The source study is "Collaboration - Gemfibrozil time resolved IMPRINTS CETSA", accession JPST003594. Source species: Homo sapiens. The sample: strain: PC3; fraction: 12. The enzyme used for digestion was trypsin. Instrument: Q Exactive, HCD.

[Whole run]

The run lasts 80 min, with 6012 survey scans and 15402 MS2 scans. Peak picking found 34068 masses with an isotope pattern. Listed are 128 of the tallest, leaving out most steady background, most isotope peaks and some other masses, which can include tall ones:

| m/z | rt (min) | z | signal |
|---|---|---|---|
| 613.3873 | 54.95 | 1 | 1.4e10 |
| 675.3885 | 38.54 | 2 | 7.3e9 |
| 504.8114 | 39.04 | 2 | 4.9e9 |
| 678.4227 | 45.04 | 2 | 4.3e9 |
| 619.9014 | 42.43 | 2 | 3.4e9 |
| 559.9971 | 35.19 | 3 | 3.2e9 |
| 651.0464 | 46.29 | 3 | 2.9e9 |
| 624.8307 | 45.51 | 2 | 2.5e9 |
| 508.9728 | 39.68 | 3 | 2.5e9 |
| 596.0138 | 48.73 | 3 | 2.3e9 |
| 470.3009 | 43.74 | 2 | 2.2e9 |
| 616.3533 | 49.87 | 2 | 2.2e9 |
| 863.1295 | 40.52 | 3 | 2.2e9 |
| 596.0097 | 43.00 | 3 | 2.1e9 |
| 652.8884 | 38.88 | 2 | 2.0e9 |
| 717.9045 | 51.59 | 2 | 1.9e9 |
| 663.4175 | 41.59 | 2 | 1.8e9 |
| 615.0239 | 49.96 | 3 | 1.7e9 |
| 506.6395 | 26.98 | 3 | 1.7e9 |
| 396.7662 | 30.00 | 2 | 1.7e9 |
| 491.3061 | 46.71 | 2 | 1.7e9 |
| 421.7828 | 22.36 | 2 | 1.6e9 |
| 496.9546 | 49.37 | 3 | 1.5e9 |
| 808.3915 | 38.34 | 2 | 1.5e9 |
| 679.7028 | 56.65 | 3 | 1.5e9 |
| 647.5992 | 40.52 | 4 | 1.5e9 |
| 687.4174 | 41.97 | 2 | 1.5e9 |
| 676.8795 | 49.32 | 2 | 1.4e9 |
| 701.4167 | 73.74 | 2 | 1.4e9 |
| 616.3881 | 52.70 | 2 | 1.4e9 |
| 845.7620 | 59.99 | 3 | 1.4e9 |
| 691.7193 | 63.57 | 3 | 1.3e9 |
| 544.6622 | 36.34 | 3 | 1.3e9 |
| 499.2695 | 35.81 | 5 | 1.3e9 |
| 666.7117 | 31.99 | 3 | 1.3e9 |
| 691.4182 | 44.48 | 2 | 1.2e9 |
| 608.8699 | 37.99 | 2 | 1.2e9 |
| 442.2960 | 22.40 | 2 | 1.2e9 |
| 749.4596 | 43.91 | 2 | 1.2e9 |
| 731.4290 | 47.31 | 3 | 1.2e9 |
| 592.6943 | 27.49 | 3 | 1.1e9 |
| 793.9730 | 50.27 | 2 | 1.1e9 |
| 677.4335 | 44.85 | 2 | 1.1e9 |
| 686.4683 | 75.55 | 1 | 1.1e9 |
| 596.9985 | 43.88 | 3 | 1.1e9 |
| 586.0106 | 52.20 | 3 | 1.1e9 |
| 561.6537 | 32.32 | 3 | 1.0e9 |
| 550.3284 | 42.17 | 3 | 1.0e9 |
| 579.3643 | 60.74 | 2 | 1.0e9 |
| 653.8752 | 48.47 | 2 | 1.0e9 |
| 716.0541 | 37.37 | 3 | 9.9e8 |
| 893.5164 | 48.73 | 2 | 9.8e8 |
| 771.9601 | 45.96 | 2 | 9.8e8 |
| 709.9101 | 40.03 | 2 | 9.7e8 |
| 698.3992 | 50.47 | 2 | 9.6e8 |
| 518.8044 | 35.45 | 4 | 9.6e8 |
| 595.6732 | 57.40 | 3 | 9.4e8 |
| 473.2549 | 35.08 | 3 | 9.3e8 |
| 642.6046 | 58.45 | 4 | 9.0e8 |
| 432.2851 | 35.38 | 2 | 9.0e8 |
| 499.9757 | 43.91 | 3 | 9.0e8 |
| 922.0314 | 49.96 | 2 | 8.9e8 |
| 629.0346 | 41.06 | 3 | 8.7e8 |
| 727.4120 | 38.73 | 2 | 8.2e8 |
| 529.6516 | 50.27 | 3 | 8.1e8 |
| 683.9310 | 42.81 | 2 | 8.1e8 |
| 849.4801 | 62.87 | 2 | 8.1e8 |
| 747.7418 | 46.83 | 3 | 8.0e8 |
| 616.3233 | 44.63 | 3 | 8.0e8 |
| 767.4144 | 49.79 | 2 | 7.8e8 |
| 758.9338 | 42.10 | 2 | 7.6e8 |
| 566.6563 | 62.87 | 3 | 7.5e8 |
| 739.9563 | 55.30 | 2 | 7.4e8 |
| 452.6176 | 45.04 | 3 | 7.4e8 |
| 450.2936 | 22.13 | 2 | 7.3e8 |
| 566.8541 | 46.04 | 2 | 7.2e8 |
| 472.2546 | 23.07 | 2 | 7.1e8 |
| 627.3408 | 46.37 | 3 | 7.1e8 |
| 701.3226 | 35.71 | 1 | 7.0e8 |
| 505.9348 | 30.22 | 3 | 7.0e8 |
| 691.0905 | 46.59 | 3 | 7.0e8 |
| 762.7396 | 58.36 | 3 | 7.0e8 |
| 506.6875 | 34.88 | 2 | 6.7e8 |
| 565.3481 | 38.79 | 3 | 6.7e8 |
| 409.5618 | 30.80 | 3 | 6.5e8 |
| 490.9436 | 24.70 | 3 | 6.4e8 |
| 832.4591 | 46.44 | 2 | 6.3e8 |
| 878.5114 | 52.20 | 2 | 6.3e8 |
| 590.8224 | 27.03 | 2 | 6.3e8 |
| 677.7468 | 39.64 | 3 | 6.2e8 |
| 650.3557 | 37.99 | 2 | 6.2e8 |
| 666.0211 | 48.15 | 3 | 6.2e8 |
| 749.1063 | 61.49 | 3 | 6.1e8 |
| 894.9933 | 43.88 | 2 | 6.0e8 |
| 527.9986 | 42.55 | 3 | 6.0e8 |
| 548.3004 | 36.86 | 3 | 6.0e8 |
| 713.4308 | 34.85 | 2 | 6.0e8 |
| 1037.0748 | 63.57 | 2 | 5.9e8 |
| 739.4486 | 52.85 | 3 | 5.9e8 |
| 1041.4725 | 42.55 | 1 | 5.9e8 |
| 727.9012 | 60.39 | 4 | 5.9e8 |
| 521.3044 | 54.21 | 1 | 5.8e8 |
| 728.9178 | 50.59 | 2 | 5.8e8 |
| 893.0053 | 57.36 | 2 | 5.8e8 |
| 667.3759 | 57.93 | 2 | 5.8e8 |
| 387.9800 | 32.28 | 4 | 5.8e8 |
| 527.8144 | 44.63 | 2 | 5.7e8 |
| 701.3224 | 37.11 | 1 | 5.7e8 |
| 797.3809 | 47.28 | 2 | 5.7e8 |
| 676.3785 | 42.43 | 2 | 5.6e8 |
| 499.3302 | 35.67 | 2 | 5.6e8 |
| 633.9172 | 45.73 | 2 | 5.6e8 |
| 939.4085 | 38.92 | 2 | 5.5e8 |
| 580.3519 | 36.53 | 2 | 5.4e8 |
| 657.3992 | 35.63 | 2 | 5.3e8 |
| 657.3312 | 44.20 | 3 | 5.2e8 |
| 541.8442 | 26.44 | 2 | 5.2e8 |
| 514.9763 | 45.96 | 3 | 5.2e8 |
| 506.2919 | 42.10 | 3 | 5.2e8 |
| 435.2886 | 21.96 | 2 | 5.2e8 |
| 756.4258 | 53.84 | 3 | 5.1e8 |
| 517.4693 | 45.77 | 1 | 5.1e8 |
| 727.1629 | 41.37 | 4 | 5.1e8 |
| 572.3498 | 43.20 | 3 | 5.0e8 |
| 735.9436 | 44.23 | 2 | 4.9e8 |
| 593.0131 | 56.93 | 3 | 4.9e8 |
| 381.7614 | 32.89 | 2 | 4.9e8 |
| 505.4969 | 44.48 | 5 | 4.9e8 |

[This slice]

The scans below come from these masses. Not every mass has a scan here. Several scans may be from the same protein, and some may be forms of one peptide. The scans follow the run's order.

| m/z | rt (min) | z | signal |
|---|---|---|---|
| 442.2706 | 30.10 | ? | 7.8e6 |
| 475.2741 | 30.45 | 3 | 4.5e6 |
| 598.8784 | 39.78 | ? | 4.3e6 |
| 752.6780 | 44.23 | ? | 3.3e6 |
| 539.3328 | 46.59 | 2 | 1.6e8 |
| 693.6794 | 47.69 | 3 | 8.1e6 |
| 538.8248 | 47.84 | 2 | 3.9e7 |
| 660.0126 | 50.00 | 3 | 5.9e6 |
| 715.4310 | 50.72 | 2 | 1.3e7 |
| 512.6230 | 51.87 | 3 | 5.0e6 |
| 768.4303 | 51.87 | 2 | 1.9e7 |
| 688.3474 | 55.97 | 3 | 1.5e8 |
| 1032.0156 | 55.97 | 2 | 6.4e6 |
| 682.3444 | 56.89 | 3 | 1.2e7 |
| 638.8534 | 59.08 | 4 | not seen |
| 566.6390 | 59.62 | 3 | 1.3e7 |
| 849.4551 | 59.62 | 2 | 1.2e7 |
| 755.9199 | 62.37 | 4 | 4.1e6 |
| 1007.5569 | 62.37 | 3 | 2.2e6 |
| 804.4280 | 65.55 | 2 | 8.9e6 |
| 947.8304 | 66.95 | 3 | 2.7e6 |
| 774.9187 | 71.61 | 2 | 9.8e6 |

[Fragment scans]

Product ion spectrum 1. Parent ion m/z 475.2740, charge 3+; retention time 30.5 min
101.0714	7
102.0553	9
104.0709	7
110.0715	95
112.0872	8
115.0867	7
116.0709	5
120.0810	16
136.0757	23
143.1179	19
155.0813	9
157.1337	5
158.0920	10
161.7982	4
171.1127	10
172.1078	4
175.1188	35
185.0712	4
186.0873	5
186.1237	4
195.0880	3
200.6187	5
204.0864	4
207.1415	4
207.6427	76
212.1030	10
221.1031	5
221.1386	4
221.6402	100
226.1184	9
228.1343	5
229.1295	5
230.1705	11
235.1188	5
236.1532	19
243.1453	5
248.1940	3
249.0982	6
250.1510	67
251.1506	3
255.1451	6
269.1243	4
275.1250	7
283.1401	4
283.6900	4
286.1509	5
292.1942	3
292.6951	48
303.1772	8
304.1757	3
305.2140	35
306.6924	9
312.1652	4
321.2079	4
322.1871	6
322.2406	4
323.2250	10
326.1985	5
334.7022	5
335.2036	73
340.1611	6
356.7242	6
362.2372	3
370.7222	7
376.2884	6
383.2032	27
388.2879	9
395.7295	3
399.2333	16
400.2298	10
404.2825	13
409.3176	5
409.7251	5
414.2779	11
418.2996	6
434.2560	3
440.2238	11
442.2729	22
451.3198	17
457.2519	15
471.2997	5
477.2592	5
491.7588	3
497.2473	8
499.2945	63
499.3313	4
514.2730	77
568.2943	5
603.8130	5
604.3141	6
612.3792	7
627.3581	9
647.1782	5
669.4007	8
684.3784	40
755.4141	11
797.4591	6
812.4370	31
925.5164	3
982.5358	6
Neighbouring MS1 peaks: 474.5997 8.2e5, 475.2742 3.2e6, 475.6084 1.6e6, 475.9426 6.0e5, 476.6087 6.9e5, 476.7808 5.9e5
Candidate sequences: {"(tmtpro)-HGLGAGLGGPGAR": "very high"}
Interpreted peaks:
110.0715: immonium H
112.0872: immonium R-NH3
143.1179: GL-CO internal
155.0813: GP internal
158.0920: y1-NH3
171.1127: GL internal
175.1188: y1
186.0873: GAG internal
200.6187: y4++
212.1030: GGP internal
221.6402: b1++
226.1184: PGA internal
228.1343: GLG internal
229.1295: y5++
250.1510: b2++
269.1243: GGPG internal
283.1401: GPGA internal
286.1509: y3-NH3
303.1772: y3
305.2140: tag ion
306.6924: b3++
326.1985: b4-H2O++
335.2036: b4++
370.7222: b5++
383.2032: y4-NH3
399.2333: b6++
400.2298: y4
414.2779: a1
440.2238: y5-NH3
442.2729: b1
457.2519: y5
471.2997: a2
497.2473: y6-NH3
499.2945: b2
514.2730: y6
612.3792: b3
627.3581: y7
669.4007: b4
684.3784: y8
755.4141: y9
797.4591: b6
812.4370: y10
925.5164: y11
982.5358: y12

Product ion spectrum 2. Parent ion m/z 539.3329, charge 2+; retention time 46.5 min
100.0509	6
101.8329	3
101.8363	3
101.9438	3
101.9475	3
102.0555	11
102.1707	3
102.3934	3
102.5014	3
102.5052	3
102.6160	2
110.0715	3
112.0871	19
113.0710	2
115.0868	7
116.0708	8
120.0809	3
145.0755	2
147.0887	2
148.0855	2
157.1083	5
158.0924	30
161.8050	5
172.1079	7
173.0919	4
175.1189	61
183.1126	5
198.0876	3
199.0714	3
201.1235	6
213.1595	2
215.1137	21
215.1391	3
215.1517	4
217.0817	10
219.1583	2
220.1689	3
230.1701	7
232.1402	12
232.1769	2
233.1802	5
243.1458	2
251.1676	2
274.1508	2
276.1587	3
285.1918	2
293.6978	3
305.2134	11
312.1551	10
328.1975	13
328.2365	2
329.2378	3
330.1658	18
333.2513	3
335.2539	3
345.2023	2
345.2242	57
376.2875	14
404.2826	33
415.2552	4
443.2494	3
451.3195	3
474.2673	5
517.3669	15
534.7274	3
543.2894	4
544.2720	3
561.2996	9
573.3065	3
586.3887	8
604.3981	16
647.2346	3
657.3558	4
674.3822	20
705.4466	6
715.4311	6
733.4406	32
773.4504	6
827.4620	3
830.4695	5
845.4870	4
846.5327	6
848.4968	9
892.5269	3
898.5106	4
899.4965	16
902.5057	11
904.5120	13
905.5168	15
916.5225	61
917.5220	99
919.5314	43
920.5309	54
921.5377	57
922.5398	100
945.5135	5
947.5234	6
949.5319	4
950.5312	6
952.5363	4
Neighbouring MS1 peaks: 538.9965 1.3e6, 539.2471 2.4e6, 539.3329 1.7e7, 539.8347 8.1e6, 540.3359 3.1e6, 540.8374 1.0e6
Candidate sequences: {"(tmtpro)-VLSELGR": "very high"}
Interpreted peaks:
102.0555: immonium E
112.0871: immonium R-NH3
157.1083: y1-H2O
158.0924: y1-NH3
175.1189: y1
215.1137: y2-NH3
232.1402: y2
305.2134: tag ion
312.1551: LSE-H2O internal
328.1975: y3-NH3
330.1658: LSE internal
345.2242: y3
376.2875: a1
404.2826: b1
443.2494: LSEL internal
474.2673: y4
517.3669: b2
543.2894: y5-H2O
544.2720: y5-NH3
561.2996: y5
586.3887: b3-H2O
604.3981: b3
657.3558: y6-NH3
674.3822: y6
705.4466: a4
715.4311: b4-H2O
733.4406: b4
846.5327: b5

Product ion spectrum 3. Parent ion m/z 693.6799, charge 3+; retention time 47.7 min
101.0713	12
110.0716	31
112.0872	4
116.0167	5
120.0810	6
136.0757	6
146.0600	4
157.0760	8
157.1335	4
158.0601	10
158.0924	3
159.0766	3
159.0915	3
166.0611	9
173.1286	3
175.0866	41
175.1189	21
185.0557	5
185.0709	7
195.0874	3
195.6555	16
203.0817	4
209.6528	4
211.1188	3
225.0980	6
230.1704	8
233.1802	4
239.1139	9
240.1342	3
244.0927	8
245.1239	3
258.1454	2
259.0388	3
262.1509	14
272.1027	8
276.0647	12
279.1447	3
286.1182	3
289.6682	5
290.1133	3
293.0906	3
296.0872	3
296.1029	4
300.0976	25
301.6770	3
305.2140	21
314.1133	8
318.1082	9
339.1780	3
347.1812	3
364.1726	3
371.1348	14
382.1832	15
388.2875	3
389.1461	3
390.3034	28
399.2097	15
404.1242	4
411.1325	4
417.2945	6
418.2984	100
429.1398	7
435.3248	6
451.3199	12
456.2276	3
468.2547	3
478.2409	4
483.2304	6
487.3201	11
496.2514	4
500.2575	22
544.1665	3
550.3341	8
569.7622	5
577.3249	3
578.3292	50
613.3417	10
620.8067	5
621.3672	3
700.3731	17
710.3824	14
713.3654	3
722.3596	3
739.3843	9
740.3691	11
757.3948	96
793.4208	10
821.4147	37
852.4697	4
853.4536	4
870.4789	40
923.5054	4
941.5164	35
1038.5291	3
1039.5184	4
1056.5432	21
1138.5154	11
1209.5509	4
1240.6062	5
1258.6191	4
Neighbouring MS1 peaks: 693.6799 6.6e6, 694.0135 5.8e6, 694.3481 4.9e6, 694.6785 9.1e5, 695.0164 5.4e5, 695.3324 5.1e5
Candidate sequences: {"(tmtpro)-IC(cam)DQW(ox)DALGSLTHSR": "high"}
Interpreted peaks:
101.0713: immonium Q
110.0716: immonium H
112.0872: immonium R-NH3
158.0924: y1-NH3
159.0915: immonium W
175.1189: y1
211.1188: TH-CO internal
225.0980: HS internal
239.1139: TH internal
240.1342: LGS-H2O internal
244.0927: DQ internal
245.1239: y2-NH3
258.1454: LGS internal
262.1509: y2
276.0647: C(cam)D internal
290.1133: W(ox)D-CO internal
305.2140: tag ion
318.1082: W(ox)D internal
382.1832: y3-NH3
389.1461: W(ox)DA internal
390.3034: a1
399.2097: y3
404.1242: C(cam)DQ internal
418.2984: b1
483.2304: y4-NH3
500.2575: y4
550.3341: a2
578.3292: b2
613.3417: y5
620.8067: y11-H2O++
700.3731: y6
739.3843: y7-H2O
740.3691: y7-NH3
757.3948: y7
793.4208: a4
821.4147: b4
852.4697: y8-H2O
853.4536: y8-NH3
870.4789: y8
923.5054: y9-H2O
941.5164: y9
1038.5291: y10-H2O
1039.5184: y10-NH3
1056.5432: y10
1138.5154: b6
1209.5509: b7
1240.6062: y11-H2O
1258.6191: y11

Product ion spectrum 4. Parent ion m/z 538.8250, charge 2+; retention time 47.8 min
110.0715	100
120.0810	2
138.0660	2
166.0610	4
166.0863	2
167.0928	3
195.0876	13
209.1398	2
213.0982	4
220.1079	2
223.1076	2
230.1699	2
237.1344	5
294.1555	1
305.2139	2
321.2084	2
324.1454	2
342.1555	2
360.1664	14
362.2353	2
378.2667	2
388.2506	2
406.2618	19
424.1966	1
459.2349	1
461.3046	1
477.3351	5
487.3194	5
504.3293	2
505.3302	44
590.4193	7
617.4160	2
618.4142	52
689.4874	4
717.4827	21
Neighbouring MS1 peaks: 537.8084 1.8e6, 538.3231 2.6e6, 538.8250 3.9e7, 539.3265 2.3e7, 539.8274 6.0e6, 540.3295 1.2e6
Candidate sequences: {"(tmtpro)-TVIVHGF": "very high"}
Interpreted peaks:
110.0715: immonium H
120.0810: immonium F
166.0863: y1
167.0928: HG-CO internal
195.0876: HG internal
209.1398: VH-CO internal
223.1076: y2
237.1344: VH internal
294.1555: VHG internal
305.2139: tag ion
342.1555: y3-H2O
360.1664: y3
378.2667: a1
406.2618: b1
459.2349: y4
477.3351: a2
487.3194: b2-H2O
505.3302: b2
590.4193: a3
618.4142: b3
689.4874: a4
717.4827: b4

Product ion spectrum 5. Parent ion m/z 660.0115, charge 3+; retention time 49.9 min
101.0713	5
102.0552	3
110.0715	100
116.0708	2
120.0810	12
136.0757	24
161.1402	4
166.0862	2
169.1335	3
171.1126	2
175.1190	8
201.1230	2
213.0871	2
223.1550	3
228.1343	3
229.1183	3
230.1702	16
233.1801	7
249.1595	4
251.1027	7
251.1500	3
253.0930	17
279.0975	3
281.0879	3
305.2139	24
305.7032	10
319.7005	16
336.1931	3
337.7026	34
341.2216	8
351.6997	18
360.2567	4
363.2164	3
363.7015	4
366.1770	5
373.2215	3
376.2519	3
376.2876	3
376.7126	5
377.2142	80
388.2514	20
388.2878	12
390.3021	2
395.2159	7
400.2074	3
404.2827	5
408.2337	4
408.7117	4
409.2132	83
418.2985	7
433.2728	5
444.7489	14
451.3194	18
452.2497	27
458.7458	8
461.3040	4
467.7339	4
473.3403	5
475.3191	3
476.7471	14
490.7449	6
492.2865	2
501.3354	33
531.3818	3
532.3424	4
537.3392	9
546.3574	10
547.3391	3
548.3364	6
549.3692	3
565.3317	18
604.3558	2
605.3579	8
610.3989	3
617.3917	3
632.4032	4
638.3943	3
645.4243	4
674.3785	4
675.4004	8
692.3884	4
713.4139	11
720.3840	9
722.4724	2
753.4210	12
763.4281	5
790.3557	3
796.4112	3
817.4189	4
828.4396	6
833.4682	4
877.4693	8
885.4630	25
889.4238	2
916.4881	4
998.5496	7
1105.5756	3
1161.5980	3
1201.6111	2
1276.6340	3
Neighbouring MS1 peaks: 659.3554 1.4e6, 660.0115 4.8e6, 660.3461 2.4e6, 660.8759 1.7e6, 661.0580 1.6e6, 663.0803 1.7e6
Candidate sequences: {"(tmtpro)-M(ox)LHDYIGDK(tmtpro)DF": "very high"}
Interpreted peaks:
110.0715: immonium H
120.0810: immonium F
136.0757: immonium Y
166.0862: y1
305.2139: tag ion
351.6997: b3++
366.1770: LHD internal
400.2074: b4-H2O++
409.2132: b4++
452.2497: b1
490.7449: b5++
501.3354: b2-CH4SO
537.3392: a2
565.3317: b2
605.3579: GDK(tmtpro) internal
638.3943: b3-CH4SO
713.4139: y3
720.3840: GDK(tmtpro)D internal
753.4210: b4-CH4SO
817.4189: b4
828.4396: y4
885.4630: y5
916.4881: b5-CH4SO
998.5496: y6
1201.6111: b8-CH4SO
1276.6340: y8

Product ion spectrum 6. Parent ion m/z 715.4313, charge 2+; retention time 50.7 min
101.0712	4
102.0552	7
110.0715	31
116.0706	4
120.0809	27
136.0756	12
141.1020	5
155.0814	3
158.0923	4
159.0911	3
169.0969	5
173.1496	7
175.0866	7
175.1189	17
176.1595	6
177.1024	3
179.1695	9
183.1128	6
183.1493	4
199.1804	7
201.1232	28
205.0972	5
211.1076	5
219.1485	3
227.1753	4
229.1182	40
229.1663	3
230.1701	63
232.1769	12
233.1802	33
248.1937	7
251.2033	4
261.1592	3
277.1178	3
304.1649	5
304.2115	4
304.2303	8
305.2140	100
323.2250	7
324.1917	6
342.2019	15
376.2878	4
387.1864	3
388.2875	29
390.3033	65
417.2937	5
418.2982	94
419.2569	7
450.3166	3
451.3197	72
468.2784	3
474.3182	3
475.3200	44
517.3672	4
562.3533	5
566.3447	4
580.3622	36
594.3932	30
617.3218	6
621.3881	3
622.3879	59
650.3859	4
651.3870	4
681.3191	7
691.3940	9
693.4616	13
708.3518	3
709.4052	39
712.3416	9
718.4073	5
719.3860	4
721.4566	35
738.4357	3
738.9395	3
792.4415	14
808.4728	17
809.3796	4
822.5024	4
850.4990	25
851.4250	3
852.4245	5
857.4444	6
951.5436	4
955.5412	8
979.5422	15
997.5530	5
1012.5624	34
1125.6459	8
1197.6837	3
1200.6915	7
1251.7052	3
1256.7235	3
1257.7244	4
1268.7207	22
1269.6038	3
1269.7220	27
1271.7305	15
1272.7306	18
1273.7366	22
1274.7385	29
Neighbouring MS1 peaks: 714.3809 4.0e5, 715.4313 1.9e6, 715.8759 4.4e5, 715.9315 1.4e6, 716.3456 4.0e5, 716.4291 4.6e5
Candidate sequences: {"(tmtpro)-LVFGEEK(tmtpro)": "moderate"}
Interpreted peaks:
102.0552: immonium E
120.0809: immonium F
304.1649: VFG internal
305.2140: tag ion
390.3033: a1
418.2982: b1
451.3197: y1
517.3672: b2
562.3533: y2-H2O
580.3622: y2
691.3940: y3-H2O
693.4616: a4
709.4052: y3
721.4566: b4
822.5024: a5
850.4990: b5
951.5436: a6
979.5422: b6
1012.5624: y6

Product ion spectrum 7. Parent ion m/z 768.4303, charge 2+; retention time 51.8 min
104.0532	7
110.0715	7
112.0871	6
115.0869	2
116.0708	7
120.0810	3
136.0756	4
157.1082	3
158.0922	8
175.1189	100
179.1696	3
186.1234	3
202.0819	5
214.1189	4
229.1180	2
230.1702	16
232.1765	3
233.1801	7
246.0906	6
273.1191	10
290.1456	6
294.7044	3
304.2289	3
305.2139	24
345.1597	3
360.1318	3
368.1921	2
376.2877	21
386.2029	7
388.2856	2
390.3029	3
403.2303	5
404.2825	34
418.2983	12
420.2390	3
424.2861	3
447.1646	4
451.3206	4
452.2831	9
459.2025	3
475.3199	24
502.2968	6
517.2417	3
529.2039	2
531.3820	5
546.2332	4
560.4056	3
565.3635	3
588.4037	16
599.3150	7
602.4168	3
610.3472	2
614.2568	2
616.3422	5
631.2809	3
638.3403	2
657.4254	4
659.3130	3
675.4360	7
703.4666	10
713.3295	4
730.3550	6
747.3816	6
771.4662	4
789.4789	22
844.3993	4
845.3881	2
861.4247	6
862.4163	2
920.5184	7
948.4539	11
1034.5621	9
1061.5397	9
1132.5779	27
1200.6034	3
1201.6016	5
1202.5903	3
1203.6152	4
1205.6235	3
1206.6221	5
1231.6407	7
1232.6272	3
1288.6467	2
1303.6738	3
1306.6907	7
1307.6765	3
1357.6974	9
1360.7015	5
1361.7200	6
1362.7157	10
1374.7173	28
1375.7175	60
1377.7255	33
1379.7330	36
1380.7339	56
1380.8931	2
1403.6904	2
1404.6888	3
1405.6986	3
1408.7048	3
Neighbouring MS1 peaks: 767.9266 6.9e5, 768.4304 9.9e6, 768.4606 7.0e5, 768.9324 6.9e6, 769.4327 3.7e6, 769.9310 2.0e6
Candidate sequences: {"(tmtpro)-VALSNMNVIDR": "very high"}
Interpreted peaks:
104.0532: immonium M
112.0871: immonium R-NH3
157.1082: y1-H2O
158.0922: y1-NH3
175.1189: y1
186.1234: NV-CO internal
202.0819: SN internal
214.1189: NV internal
229.1180: ID internal
246.0906: NM internal
273.1191: y2-NH3
290.1456: y2
305.2139: tag ion
345.1597: MNV internal
360.1318: NMN internal
376.2877: a1
386.2029: y3-NH3
403.2303: y3
404.2825: b1
447.1646: SNMN internal
459.2025: NMNV internal
475.3199: b2
502.2968: y4
560.4056: a3
588.4037: b3
599.3150: y5-NH3
616.3422: y5
657.4254: b4-H2O
675.4360: b4
730.3550: y6-NH3
747.3816: y6
771.4662: b5-H2O
789.4789: b5
844.3993: y7-NH3
861.4247: y7
920.5184: b6
948.4539: y8
1034.5621: b7
1061.5397: y9
1132.5779: y10

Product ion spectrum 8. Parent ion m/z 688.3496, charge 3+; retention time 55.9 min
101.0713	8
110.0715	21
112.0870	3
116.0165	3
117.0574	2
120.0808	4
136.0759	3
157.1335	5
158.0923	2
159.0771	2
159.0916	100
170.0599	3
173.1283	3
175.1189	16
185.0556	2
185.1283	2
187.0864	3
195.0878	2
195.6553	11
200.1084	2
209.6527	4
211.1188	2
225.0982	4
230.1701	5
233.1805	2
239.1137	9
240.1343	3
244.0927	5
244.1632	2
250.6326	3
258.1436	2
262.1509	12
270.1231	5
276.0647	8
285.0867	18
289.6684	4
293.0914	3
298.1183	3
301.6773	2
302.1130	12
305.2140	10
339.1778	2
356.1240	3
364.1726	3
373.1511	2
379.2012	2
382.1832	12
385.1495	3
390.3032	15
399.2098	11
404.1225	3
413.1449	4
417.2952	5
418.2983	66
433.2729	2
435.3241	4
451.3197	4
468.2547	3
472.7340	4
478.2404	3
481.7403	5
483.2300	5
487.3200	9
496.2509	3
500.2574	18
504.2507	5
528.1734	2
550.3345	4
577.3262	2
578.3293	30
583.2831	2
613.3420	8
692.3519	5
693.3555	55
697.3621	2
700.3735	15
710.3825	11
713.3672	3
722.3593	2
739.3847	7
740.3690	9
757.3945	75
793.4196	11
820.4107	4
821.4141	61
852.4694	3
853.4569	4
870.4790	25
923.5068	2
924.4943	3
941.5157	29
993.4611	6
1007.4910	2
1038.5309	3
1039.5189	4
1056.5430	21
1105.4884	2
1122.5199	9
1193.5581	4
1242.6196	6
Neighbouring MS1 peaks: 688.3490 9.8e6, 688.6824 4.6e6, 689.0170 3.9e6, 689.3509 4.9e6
Relative to scan 3, the neutral mass is about 15.99 Da lighter. Shared peaks include that scan's y3, y4, y5, y6, y7, y8, y9 and y10. Shifted by that mass: that scan's b6 to 1122.5199, b7 to 1193.5581, y11 to 1242.6196.
Candidate sequences: {"(tmtpro)-IC(cam)DQWDALGSLTHSR": "very high"}
Interpreted peaks:
101.0713: immonium Q
110.0715: immonium H
112.0870: immonium R-NH3
157.1335: AL-CO internal
158.0923: y1-NH3
159.0916: immonium W
175.1189: y1
185.1283: AL internal
200.1084: y3++
211.1188: TH-CO internal
225.0982: HS internal
239.1137: TH internal
240.1343: LGS-H2O internal
244.0927: DQ internal
250.6326: y4++
258.1436: LGS internal
262.1509: y2
276.0647: C(cam)D internal
302.1130: WD internal
305.2140: tag ion
373.1511: WDA internal
379.2012: y7++
382.1832: y3-NH3
390.3032: a1
399.2098: y3
404.1225: C(cam)DQ internal
418.2983: b1
483.2300: y4-NH3
500.2574: y4
550.3345: a2
578.3293: b2
613.3420: y5
693.3555: b3
700.3735: y6
739.3847: y7-H2O
740.3690: y7-NH3
757.3945: y7
793.4196: a4
821.4141: b4
852.4694: y8-H2O
853.4569: y8-NH3
870.4790: y8
923.5068: y9-H2O
924.4943: y9-NH3
941.5157: y9
1007.4910: b5
1038.5309: y10-H2O
1039.5189: y10-NH3
1056.5430: y10
1105.4884: b6-NH3
1122.5199: b6
1193.5581: b7
1242.6196: y11

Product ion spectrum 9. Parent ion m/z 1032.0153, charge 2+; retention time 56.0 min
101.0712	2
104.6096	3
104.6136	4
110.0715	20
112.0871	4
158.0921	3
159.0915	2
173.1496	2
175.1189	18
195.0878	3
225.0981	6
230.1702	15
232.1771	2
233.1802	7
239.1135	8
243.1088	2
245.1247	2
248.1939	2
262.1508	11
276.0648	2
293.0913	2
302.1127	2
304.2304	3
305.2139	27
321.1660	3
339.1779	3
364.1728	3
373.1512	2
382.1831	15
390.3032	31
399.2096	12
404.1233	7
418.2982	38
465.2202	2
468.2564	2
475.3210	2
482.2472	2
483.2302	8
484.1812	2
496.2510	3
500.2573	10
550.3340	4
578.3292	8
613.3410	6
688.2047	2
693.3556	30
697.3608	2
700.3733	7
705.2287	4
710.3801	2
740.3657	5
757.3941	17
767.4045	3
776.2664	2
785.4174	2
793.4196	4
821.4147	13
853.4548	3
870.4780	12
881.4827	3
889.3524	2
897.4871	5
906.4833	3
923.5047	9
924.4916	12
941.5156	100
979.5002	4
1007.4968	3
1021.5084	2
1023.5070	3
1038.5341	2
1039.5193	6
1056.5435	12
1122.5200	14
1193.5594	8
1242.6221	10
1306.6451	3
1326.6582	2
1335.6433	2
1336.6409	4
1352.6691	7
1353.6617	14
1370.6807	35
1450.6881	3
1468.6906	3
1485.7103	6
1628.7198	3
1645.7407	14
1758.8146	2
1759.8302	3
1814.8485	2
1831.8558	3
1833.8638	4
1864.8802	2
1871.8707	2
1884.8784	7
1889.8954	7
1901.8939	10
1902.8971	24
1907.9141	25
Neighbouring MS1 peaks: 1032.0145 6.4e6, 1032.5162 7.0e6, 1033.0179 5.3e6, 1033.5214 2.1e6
The same neutral mass as scan 8, at another charge and at about the same time. Shared peaks include scan 8's y4, y5, y6, y7, y8, y9, y10 and y11.
Candidate sequences: {"(tmtpro)-IC(cam)DQWDALGSLTHSR": "very high"}
Interpreted peaks:
101.0712: immonium Q
110.0715: immonium H
112.0871: immonium R-NH3
158.0921: y1-NH3
159.0915: immonium W
175.1189: y1
225.0981: HS internal
239.1135: TH internal
245.1247: y2-NH3
262.1508: y2
276.0648: C(cam)D internal
302.1127: WD internal
305.2139: tag ion
373.1512: WDA internal
382.1831: y3-NH3
390.3032: a1
399.2096: y3
404.1233: C(cam)DQ internal
418.2982: b1
482.2472: y4-H2O
483.2302: y4-NH3
500.2573: y4
550.3340: a2
578.3292: b2
613.3410: y5
693.3556: b3
700.3733: y6
740.3657: y7-NH3
757.3941: y7
793.4196: a4
821.4147: b4
853.4548: y8-NH3
870.4780: y8
923.5047: y9-H2O
924.4916: y9-NH3
941.5156: y9
979.5002: a5
1007.4968: b5
1023.5070: precursor-NH3++
1038.5341: y10-H2O
1039.5193: y10-NH3
1056.5435: y10
1122.5200: b6
1193.5594: b7
1242.6221: y11
1306.6451: b8
1352.6691: y12-H2O
1353.6617: y12-NH3
1370.6807: y12
1450.6881: b10
1468.6906: y13-NH3
1485.7103: y13
1628.7198: y14-NH3
1645.7407: y14

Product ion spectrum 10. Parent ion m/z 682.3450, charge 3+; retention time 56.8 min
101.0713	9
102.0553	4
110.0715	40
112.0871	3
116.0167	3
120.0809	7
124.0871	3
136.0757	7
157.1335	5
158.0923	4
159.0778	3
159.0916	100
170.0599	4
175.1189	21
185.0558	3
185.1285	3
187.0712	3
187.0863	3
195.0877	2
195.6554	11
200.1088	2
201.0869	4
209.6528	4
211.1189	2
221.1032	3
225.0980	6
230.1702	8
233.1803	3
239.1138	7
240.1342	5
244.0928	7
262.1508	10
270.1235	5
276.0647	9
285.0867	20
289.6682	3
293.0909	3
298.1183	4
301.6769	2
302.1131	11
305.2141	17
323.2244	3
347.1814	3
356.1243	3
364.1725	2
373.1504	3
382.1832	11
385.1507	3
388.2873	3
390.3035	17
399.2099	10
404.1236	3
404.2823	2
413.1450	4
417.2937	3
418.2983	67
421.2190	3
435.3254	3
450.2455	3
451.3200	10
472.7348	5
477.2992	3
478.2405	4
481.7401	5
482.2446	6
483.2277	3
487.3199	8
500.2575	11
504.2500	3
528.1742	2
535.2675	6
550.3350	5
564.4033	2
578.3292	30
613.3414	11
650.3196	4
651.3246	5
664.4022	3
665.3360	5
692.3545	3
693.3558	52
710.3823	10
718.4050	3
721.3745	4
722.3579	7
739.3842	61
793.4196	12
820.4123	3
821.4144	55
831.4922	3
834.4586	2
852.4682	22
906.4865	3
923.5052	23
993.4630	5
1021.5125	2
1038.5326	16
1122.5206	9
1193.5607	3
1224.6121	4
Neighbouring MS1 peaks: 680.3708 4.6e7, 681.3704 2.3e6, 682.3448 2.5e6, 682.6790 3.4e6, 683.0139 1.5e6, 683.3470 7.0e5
Relative to scan 9, this peptide measures about 18.00 Da lighter. The peaks in common include scan 9's b4, b6, b7, y1, y2, y3, y4 and y5. Moved by the same mass: scan 9's y7 to 739.3842, y8 to 852.4682, y9 to 923.5052, y10 to 1038.5326, y11 to 1224.6121.
Candidate sequences: {"(tmtpro)-IC(cam)DQWDALGS(-h2o)LTHSR": "high"}
Interpreted peaks:
101.0713: immonium Q
110.0715: immonium H
112.0871: immonium R-NH3
157.1335: AL-CO internal
158.0923: y1-NH3
159.0778: DA-CO internal
159.0916: immonium W
175.1189: y1
185.1285: AL internal
187.0712: DA internal
200.1088: y3++
211.1189: TH-CO internal
221.1032: TH-H2O internal
225.0980: HS internal
239.1138: TH internal
240.1342: LGS(-h2o) internal
244.0928: DQ internal
262.1508: y2
276.0647: C(cam)D internal
302.1131: WD internal
305.2141: tag ion
373.1504: WDA internal
382.1832: y3-NH3
390.3035: a1
399.2099: y3
404.1236: C(cam)DQ internal
418.2983: b1
421.2190: S(-h2o)LTH internal
482.2446: y4-H2O
483.2277: y4-NH3
500.2575: y4
550.3350: a2
578.3292: b2
613.3414: y5
665.3360: y6-NH3
693.3558: b3
721.3745: y7-H2O
722.3579: y7-NH3
739.3842: y7
793.4196: a4
821.4144: b4
834.4586: y8-H2O
852.4682: y8
906.4865: y9-NH3
923.5052: y9
1021.5125: y10-NH3
1038.5326: y10
1122.5206: b6
1193.5607: b7
1224.6121: y11

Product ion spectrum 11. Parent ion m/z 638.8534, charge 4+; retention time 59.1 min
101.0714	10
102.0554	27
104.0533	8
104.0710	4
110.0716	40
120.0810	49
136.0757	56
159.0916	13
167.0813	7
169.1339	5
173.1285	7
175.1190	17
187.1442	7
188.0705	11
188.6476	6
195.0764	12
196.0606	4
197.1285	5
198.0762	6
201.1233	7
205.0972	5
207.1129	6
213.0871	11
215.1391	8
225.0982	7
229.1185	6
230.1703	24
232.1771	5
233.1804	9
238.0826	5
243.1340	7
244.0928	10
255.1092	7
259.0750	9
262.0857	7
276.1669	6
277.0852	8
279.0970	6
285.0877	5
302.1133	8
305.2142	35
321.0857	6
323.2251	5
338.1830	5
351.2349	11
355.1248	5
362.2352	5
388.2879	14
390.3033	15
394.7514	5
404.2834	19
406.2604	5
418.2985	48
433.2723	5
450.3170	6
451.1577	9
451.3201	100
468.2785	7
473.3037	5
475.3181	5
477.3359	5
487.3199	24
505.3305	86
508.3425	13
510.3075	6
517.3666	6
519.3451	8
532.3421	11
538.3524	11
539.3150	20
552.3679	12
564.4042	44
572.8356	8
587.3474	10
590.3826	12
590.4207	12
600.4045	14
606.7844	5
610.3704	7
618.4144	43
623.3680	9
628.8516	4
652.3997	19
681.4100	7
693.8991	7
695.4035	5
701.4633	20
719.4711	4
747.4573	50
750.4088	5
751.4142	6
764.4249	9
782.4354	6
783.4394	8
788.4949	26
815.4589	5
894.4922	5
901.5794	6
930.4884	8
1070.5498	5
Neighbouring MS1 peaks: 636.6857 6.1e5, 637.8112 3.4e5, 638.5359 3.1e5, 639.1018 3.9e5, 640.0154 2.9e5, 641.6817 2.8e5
Candidate sequences: {"(tmtpro)-ISIEM(ox)NGTLEDQLSHLK(tmtpro)": "very high"}
Interpreted peaks:
101.0714: immonium Q
102.0554: immonium E
104.0533: immonium M
110.0716: immonium H
173.1285: SI-CO internal
187.1442: TL-CO internal
197.1285: TL-H2O internal
201.1233: SI internal
215.1391: TL internal
225.0982: SH internal
243.1340: IE internal
244.0928: DQ internal
259.0750: EM(ox)-H2O internal
262.0857: M(ox)N internal
277.0852: EM(ox) internal
305.2142: tag ion
338.1830: LSH internal
351.2349: y3++
390.3033: a1
394.7514: y4++
418.2985: b1
451.3201: y1
477.3359: a2
487.3199: b2-H2O
505.3305: b2
564.4042: y2
572.8356: y7++
590.4207: a3
600.4045: b3-H2O
618.4144: b3
693.8991: y9++
701.4633: y3
747.4573: b4
764.4249: y11-NH3++
788.4949: y4
894.4922: b5
901.5794: y5

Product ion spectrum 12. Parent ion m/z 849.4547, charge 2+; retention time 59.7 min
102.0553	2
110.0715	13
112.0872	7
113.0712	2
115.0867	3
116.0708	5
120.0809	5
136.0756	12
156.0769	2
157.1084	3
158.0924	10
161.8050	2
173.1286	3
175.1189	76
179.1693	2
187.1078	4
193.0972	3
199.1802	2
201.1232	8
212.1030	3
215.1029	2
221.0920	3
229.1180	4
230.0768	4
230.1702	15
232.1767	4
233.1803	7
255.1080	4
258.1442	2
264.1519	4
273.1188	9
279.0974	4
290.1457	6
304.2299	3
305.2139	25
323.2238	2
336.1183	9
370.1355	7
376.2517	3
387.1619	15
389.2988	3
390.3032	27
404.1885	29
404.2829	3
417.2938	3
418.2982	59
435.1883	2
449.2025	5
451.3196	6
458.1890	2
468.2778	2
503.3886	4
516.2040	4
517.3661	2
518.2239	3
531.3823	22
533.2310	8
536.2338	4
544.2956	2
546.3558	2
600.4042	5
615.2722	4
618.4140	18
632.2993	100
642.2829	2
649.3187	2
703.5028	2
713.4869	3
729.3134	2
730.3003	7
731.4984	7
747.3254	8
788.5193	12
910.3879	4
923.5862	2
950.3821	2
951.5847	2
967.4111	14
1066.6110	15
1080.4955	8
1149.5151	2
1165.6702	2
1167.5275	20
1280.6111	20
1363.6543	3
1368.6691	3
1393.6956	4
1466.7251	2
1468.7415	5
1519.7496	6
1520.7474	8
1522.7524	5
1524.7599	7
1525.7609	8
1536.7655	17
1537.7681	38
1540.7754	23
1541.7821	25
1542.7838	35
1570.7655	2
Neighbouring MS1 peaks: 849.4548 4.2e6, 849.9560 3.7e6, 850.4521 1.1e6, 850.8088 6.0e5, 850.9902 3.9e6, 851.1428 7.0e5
Candidate sequences: {"(tmtpro)-LISLGYDVENDR": "very high"}
Interpreted peaks:
102.0553: immonium E
112.0872: immonium R-NH3
136.0756: immonium Y
157.1084: y1-H2O
158.0924: y1-NH3
173.1286: IS-CO internal
175.1189: y1
187.1078: DV-CO internal
193.0972: GY-CO internal
201.1232: IS internal
215.1029: DV internal
221.0920: GY internal
229.1180: VE internal
230.0768: ND internal
258.1442: SLG internal
273.1188: y2-NH3
279.0974: YD internal
290.1457: y2
305.2139: tag ion
336.1183: GYD internal
387.1619: y3-NH3
390.3032: a1
404.1885: y3
418.2982: b1
435.1883: GYDV internal
449.2025: LGYD internal
458.1890: DVEN internal
503.3886: a2
516.2040: y4-NH3
531.3823: b2
533.2310: y4
600.4042: b3-H2O
615.2722: y5-NH3
618.4140: b3
632.2993: y5
703.5028: a4
713.4869: b4-H2O
729.3134: y6-H2O
730.3003: y6-NH3
731.4984: b4
747.3254: y6
788.5193: b5
910.3879: y7
923.5862: a6
950.3821: y8-NH3
951.5847: b6
967.4111: y8
1066.6110: b7
1080.4955: y9
1149.5151: y10-H2O
1165.6702: b8
1167.5275: y10
1280.6111: y11

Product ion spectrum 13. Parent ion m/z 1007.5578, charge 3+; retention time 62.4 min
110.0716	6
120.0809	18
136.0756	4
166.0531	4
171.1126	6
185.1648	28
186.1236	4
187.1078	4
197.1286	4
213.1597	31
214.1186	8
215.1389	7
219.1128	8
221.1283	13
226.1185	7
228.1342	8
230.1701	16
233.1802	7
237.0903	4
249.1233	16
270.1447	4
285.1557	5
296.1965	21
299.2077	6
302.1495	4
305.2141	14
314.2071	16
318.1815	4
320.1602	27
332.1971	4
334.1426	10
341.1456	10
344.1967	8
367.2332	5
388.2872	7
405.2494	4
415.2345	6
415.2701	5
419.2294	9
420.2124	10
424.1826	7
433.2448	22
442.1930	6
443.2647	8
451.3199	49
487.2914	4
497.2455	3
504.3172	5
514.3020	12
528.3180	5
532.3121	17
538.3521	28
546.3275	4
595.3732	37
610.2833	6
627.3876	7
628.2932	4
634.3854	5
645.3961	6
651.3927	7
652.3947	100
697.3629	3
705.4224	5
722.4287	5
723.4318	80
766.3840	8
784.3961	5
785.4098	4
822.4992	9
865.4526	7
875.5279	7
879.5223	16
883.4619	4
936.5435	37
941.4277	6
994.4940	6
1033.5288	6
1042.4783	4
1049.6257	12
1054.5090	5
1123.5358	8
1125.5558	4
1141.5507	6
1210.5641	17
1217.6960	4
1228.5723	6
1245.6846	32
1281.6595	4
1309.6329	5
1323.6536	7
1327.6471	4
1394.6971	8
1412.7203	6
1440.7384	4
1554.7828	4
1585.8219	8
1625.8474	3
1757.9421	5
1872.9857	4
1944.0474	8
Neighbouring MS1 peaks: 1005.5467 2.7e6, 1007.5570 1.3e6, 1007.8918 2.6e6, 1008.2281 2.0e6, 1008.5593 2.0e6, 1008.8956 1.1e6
Candidate sequences: {"VLTFALSEEVRPQDTVSVIGGVAGGSK(tmtpro)": "very high"}
Interpreted peaks:
120.0809: immonium F
171.1126: IG internal
185.1648: a2
187.1078: VS internal
197.1286: LT-H2O internal
213.1597: b2
214.1186: GGV internal
215.1389: LT internal
219.1128: FA internal
221.1283: TF-CO internal
226.1185: PQ internal
228.1342: IGG internal
249.1233: TF internal
285.1557: GGVA internal
296.1965: b3-H2O
302.1495: TFA-H2O internal
305.2141: tag ion
314.2071: b3
320.1602: TFA internal
332.1971: FAL internal
341.1456: PQD internal
419.2294: FALS internal
433.2448: LTFA internal
442.1930: PQDT internal
443.2647: b4-H2O
451.3199: y1
497.2455: RPQD internal
504.3172: a5
514.3020: b5-H2O
532.3121: b5
538.3521: y2
595.3732: y3
627.3876: b6-H2O
628.2932: PQDTVS internal
634.3854: y4-H2O
645.3961: b6
652.3947: y4
705.4224: y5-H2O
723.4318: y5
822.4992: y6
879.5223: y7
936.5435: y8
1049.6257: y9
1217.6960: a11
1245.6846: b11
1585.8219: b14
1872.9857: b17

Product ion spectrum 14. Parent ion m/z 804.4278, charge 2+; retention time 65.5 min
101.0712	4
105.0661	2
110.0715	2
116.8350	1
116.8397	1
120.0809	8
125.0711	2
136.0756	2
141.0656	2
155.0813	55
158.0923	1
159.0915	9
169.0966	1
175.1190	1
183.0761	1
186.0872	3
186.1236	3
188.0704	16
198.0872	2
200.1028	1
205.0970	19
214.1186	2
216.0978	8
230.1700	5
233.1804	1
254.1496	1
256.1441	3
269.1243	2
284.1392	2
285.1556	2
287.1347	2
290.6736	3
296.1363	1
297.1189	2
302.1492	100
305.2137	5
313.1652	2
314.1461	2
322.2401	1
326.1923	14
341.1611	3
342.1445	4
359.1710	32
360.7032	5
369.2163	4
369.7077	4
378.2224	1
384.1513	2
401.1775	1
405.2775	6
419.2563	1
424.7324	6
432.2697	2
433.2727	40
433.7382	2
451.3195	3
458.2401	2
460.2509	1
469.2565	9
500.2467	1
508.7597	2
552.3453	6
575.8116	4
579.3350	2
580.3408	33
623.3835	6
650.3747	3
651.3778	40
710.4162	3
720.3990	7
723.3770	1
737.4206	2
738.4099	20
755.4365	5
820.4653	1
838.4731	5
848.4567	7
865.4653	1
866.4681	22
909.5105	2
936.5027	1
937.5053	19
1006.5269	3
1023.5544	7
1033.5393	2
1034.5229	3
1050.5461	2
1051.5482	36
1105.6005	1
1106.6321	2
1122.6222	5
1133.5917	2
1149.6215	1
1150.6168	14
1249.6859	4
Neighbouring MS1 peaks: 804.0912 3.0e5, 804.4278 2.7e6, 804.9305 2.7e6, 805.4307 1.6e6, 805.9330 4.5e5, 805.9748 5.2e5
Candidate sequences: {"(tmtpro)-QFASQANVVGPW": "very high"}
Interpreted peaks:
101.0712: immonium Q
120.0809: immonium F
155.0813: GP internal
158.0923: AN-CO internal
159.0915: immonium W
186.0872: AN internal
186.1236: NV-CO internal
198.0872: SQ-H2O internal
200.1028: QA internal
205.0970: y1
214.1186: NV internal
216.0978: SQ internal
254.1496: VGP internal
269.1243: ASQ-H2O internal
284.1392: y2-H2O
285.1556: ANV internal
287.1347: ASQ internal
302.1492: y2
305.2137: tag ion
314.1461: QAN internal
341.1611: y3-H2O
359.1710: y3
401.1775: SQAN internal
405.2775: a1
433.2727: b1
458.2401: y4
552.3453: a2
580.3408: b2
623.3835: a3
651.3778: b3
710.4162: a4
720.3990: b4-H2O
738.4099: b4
838.4731: a5
848.4567: b5-H2O
866.4681: b5
909.5105: a6
937.5053: b6
1023.5544: a7
1033.5393: b7-H2O
1034.5229: b7-NH3
1051.5482: b7
1122.6222: a8
1133.5917: b8-NH3
1150.6168: b8
1249.6859: b9

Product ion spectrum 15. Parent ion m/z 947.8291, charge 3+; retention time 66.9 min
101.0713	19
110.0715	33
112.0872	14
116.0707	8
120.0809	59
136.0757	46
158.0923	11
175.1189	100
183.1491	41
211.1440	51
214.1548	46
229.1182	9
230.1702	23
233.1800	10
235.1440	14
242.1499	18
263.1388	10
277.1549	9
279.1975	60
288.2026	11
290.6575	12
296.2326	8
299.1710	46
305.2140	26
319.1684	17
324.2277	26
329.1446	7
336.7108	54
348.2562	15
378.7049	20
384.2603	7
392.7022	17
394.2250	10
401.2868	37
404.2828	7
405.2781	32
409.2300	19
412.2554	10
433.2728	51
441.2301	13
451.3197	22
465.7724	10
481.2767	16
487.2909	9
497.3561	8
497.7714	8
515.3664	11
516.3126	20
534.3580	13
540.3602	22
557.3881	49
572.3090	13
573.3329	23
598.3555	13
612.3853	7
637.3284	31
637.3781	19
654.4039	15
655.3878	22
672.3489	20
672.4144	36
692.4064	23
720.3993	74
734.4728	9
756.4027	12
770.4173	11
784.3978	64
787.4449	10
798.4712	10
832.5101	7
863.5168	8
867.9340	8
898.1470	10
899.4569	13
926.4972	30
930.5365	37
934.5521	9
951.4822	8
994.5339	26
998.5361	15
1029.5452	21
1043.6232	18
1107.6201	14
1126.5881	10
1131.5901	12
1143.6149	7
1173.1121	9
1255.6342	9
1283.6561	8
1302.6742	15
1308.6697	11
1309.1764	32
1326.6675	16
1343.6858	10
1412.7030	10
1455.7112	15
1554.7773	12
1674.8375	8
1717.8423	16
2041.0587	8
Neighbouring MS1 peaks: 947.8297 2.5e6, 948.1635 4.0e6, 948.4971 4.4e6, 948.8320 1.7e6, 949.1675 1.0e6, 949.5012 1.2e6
Candidate sequences: {"(tmtpro)-QM(ox)GFPLIYVEAEQVEDDRLLR": "very high"}
Interpreted peaks:
101.0713: immonium Q
112.0872: immonium R-NH3
120.0809: immonium F
136.0757: immonium Y
158.0923: y1-NH3
175.1189: y1
183.1491: PL-CO internal
211.1440: PL internal
229.1182: VE internal
235.1440: YV-CO internal
263.1388: YV internal
277.1549: IY internal
279.1975: y4++
288.2026: y2
305.2140: tag ion
324.2277: PLI internal
329.1446: AEQ internal
336.7108: y5++
384.2603: y3-NH3
394.2250: y6++
401.2868: y3
405.2781: a1
433.2728: b1
487.2909: PLIY internal
516.3126: b2-CH4SO
540.3602: y4-NH3
557.3881: y4
572.3090: y9++
573.3329: b3-CH4SO
637.3284: b3
654.4039: y5-H2O
655.3878: y5-NH3
672.3489: y11++
672.4144: y5
720.3993: b4-CH4SO
756.4027: a4
770.4173: y6-NH3
784.3978: b4
787.4449: y6
867.9340: y14++
899.4569: y7-NH3
926.4972: precursor-CH4SO+++
930.5365: b6-CH4SO
994.5339: b6
1029.5452: y17++
1043.6232: b7-CH4SO
1107.6201: b7
1126.5881: y9-NH3
1131.5901: y19++
1143.6149: y9
1255.6342: y10-NH3
1326.6675: y11-NH3
1343.6858: y11
1455.7112: y12-NH3
1554.7773: y13-NH3
1717.8423: y14-NH3
2041.0587: y17-NH3

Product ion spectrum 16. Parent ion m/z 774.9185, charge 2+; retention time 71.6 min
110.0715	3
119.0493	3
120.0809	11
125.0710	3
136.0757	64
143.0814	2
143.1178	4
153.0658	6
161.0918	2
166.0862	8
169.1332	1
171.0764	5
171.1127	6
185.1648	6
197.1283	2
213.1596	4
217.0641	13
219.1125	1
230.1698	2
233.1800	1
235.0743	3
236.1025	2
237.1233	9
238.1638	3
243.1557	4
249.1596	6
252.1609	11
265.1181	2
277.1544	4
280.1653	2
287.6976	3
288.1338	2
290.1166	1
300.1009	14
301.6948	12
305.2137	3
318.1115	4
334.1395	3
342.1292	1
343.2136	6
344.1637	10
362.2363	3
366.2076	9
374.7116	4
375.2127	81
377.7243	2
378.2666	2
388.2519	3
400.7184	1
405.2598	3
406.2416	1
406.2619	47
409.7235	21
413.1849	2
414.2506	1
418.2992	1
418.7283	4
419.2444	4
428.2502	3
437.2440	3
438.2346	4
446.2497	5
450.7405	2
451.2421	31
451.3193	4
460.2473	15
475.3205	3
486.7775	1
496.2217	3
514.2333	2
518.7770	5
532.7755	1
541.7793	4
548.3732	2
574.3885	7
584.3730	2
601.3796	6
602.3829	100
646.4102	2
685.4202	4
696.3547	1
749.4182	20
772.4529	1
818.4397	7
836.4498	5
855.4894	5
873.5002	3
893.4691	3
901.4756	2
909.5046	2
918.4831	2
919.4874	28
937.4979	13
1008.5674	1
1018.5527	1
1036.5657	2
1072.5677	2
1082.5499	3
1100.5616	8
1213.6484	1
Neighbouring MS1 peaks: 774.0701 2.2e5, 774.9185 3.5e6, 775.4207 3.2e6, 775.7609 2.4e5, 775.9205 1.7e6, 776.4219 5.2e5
Candidate sequences: {"(tmtpro)-TPVM(ox)STYLVAF": "very high"}
Interpreted peaks:
120.0809: immonium F
136.0757: immonium Y
143.1178: VA-CO internal
166.0862: y1
169.1332: PV-CO internal
171.1127: VA internal
185.1648: LV-CO internal
197.1283: PV internal
213.1596: LV internal
217.0641: M(ox)S-H2O internal
219.1125: y2-H2O
235.0743: M(ox)S internal
237.1233: y2
249.1596: YL-CO internal
265.1181: TY internal
277.1544: YL internal
305.2137: tag ion
344.1637: PVM(ox) internal
378.2666: a1
406.2619: b1
475.3205: a2
574.3885: a3
584.3730: b3-H2O
602.3829: b3
685.4202: b4-CH4SO
749.4182: b4
772.4529: b5-CH4SO
818.4397: b5-H2O
836.4498: b5
873.5002: b6-CH4SO
909.5046: a6
919.4874: b6-H2O
937.4979: b6
1036.5657: b7-CH4SO
1072.5677: a7
1082.5499: b7-H2O
1100.5616: b7
1213.6484: b8

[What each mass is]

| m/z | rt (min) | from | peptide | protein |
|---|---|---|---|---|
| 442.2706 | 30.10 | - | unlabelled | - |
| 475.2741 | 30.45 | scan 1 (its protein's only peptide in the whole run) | (tmtpro)-HGLGAGLGGPGAR | DCAF10 (rests on one peptide) |
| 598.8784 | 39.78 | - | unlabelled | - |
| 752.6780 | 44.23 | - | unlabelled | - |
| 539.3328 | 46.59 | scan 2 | (tmtpro)-VLSELGR | IARS2 |
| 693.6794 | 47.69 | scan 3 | (tmtpro)-IC(cam)DQW(ox)DALGSLTHSR | ACTN4 |
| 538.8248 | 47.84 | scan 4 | (tmtpro)-TVIVHGF | IARS2 |
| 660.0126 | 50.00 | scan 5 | (tmtpro)-M(ox)LHDYIGDK(tmtpro)DF | NPEPPS (or a close relative) |
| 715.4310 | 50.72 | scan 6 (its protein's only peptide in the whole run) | (tmtpro)-LVFGEEK(tmtpro) (uncertain) | NFATC4, if the peptide is right (rests on one peptide) |
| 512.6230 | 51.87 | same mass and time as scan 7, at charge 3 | (tmtpro)-VALSNMNVIDR | NPEPPS (or a close relative) |
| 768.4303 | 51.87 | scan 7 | (tmtpro)-VALSNMNVIDR | NPEPPS (or a close relative) |
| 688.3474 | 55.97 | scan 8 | (tmtpro)-IC(cam)DQWDALGSLTHSR | ACTN4 |
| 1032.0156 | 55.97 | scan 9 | (tmtpro)-IC(cam)DQWDALGSLTHSR | ACTN4 |
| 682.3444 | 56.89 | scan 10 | (tmtpro)-IC(cam)DQWDALGS(-h2o)LTHSR | ACTN4 |
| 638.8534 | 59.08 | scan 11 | (tmtpro)-ISIEM(ox)NGTLEDQLSHLK(tmtpro) | ACTN4 |
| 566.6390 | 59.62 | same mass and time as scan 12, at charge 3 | (tmtpro)-LISLGYDVENDR | ACTN4 |
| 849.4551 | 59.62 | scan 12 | (tmtpro)-LISLGYDVENDR | ACTN4 |
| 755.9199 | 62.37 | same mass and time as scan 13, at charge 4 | VLTFALSEEVRPQDTVSVIGGVAGGSK(tmtpro) | NPEPPS |
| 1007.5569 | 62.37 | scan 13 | VLTFALSEEVRPQDTVSVIGGVAGGSK(tmtpro) | NPEPPS |
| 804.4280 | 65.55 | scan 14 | (tmtpro)-QFASQANVVGPW | ACTN4 |
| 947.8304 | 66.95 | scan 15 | (tmtpro)-QM(ox)GFPLIYVEAEQVEDDRLLR | NPEPPS |
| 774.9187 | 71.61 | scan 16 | (tmtpro)-TPVM(ox)STYLVAF | NPEPPS |

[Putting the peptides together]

- Scans 2 and 4: 2 peptides of Isoleucine--tRNA ligase, mitochondrial (IARS2, Q9NSE4). These scans cover residues 164-170 and 650-656 of its 1012 residues.
- Scans 3, 8, 9, 10, 11, 12 and 14: 4 peptides of Alpha-actinin-4 (ACTN4, O43707). These scans cover residues 498-512, 653-664, 675-691 and 794-805 of its 911 residues.
- Scans 5, 7, 13, 15 and 16: 5 peptides of Puromycin-sensitive aminopeptidase (NPEPPS, P55786). These scans cover residues 211-221, 238-248, 447-457, 500-520 and 795-821 of its 919 residues. 2 of the peptides could also come from a close relative.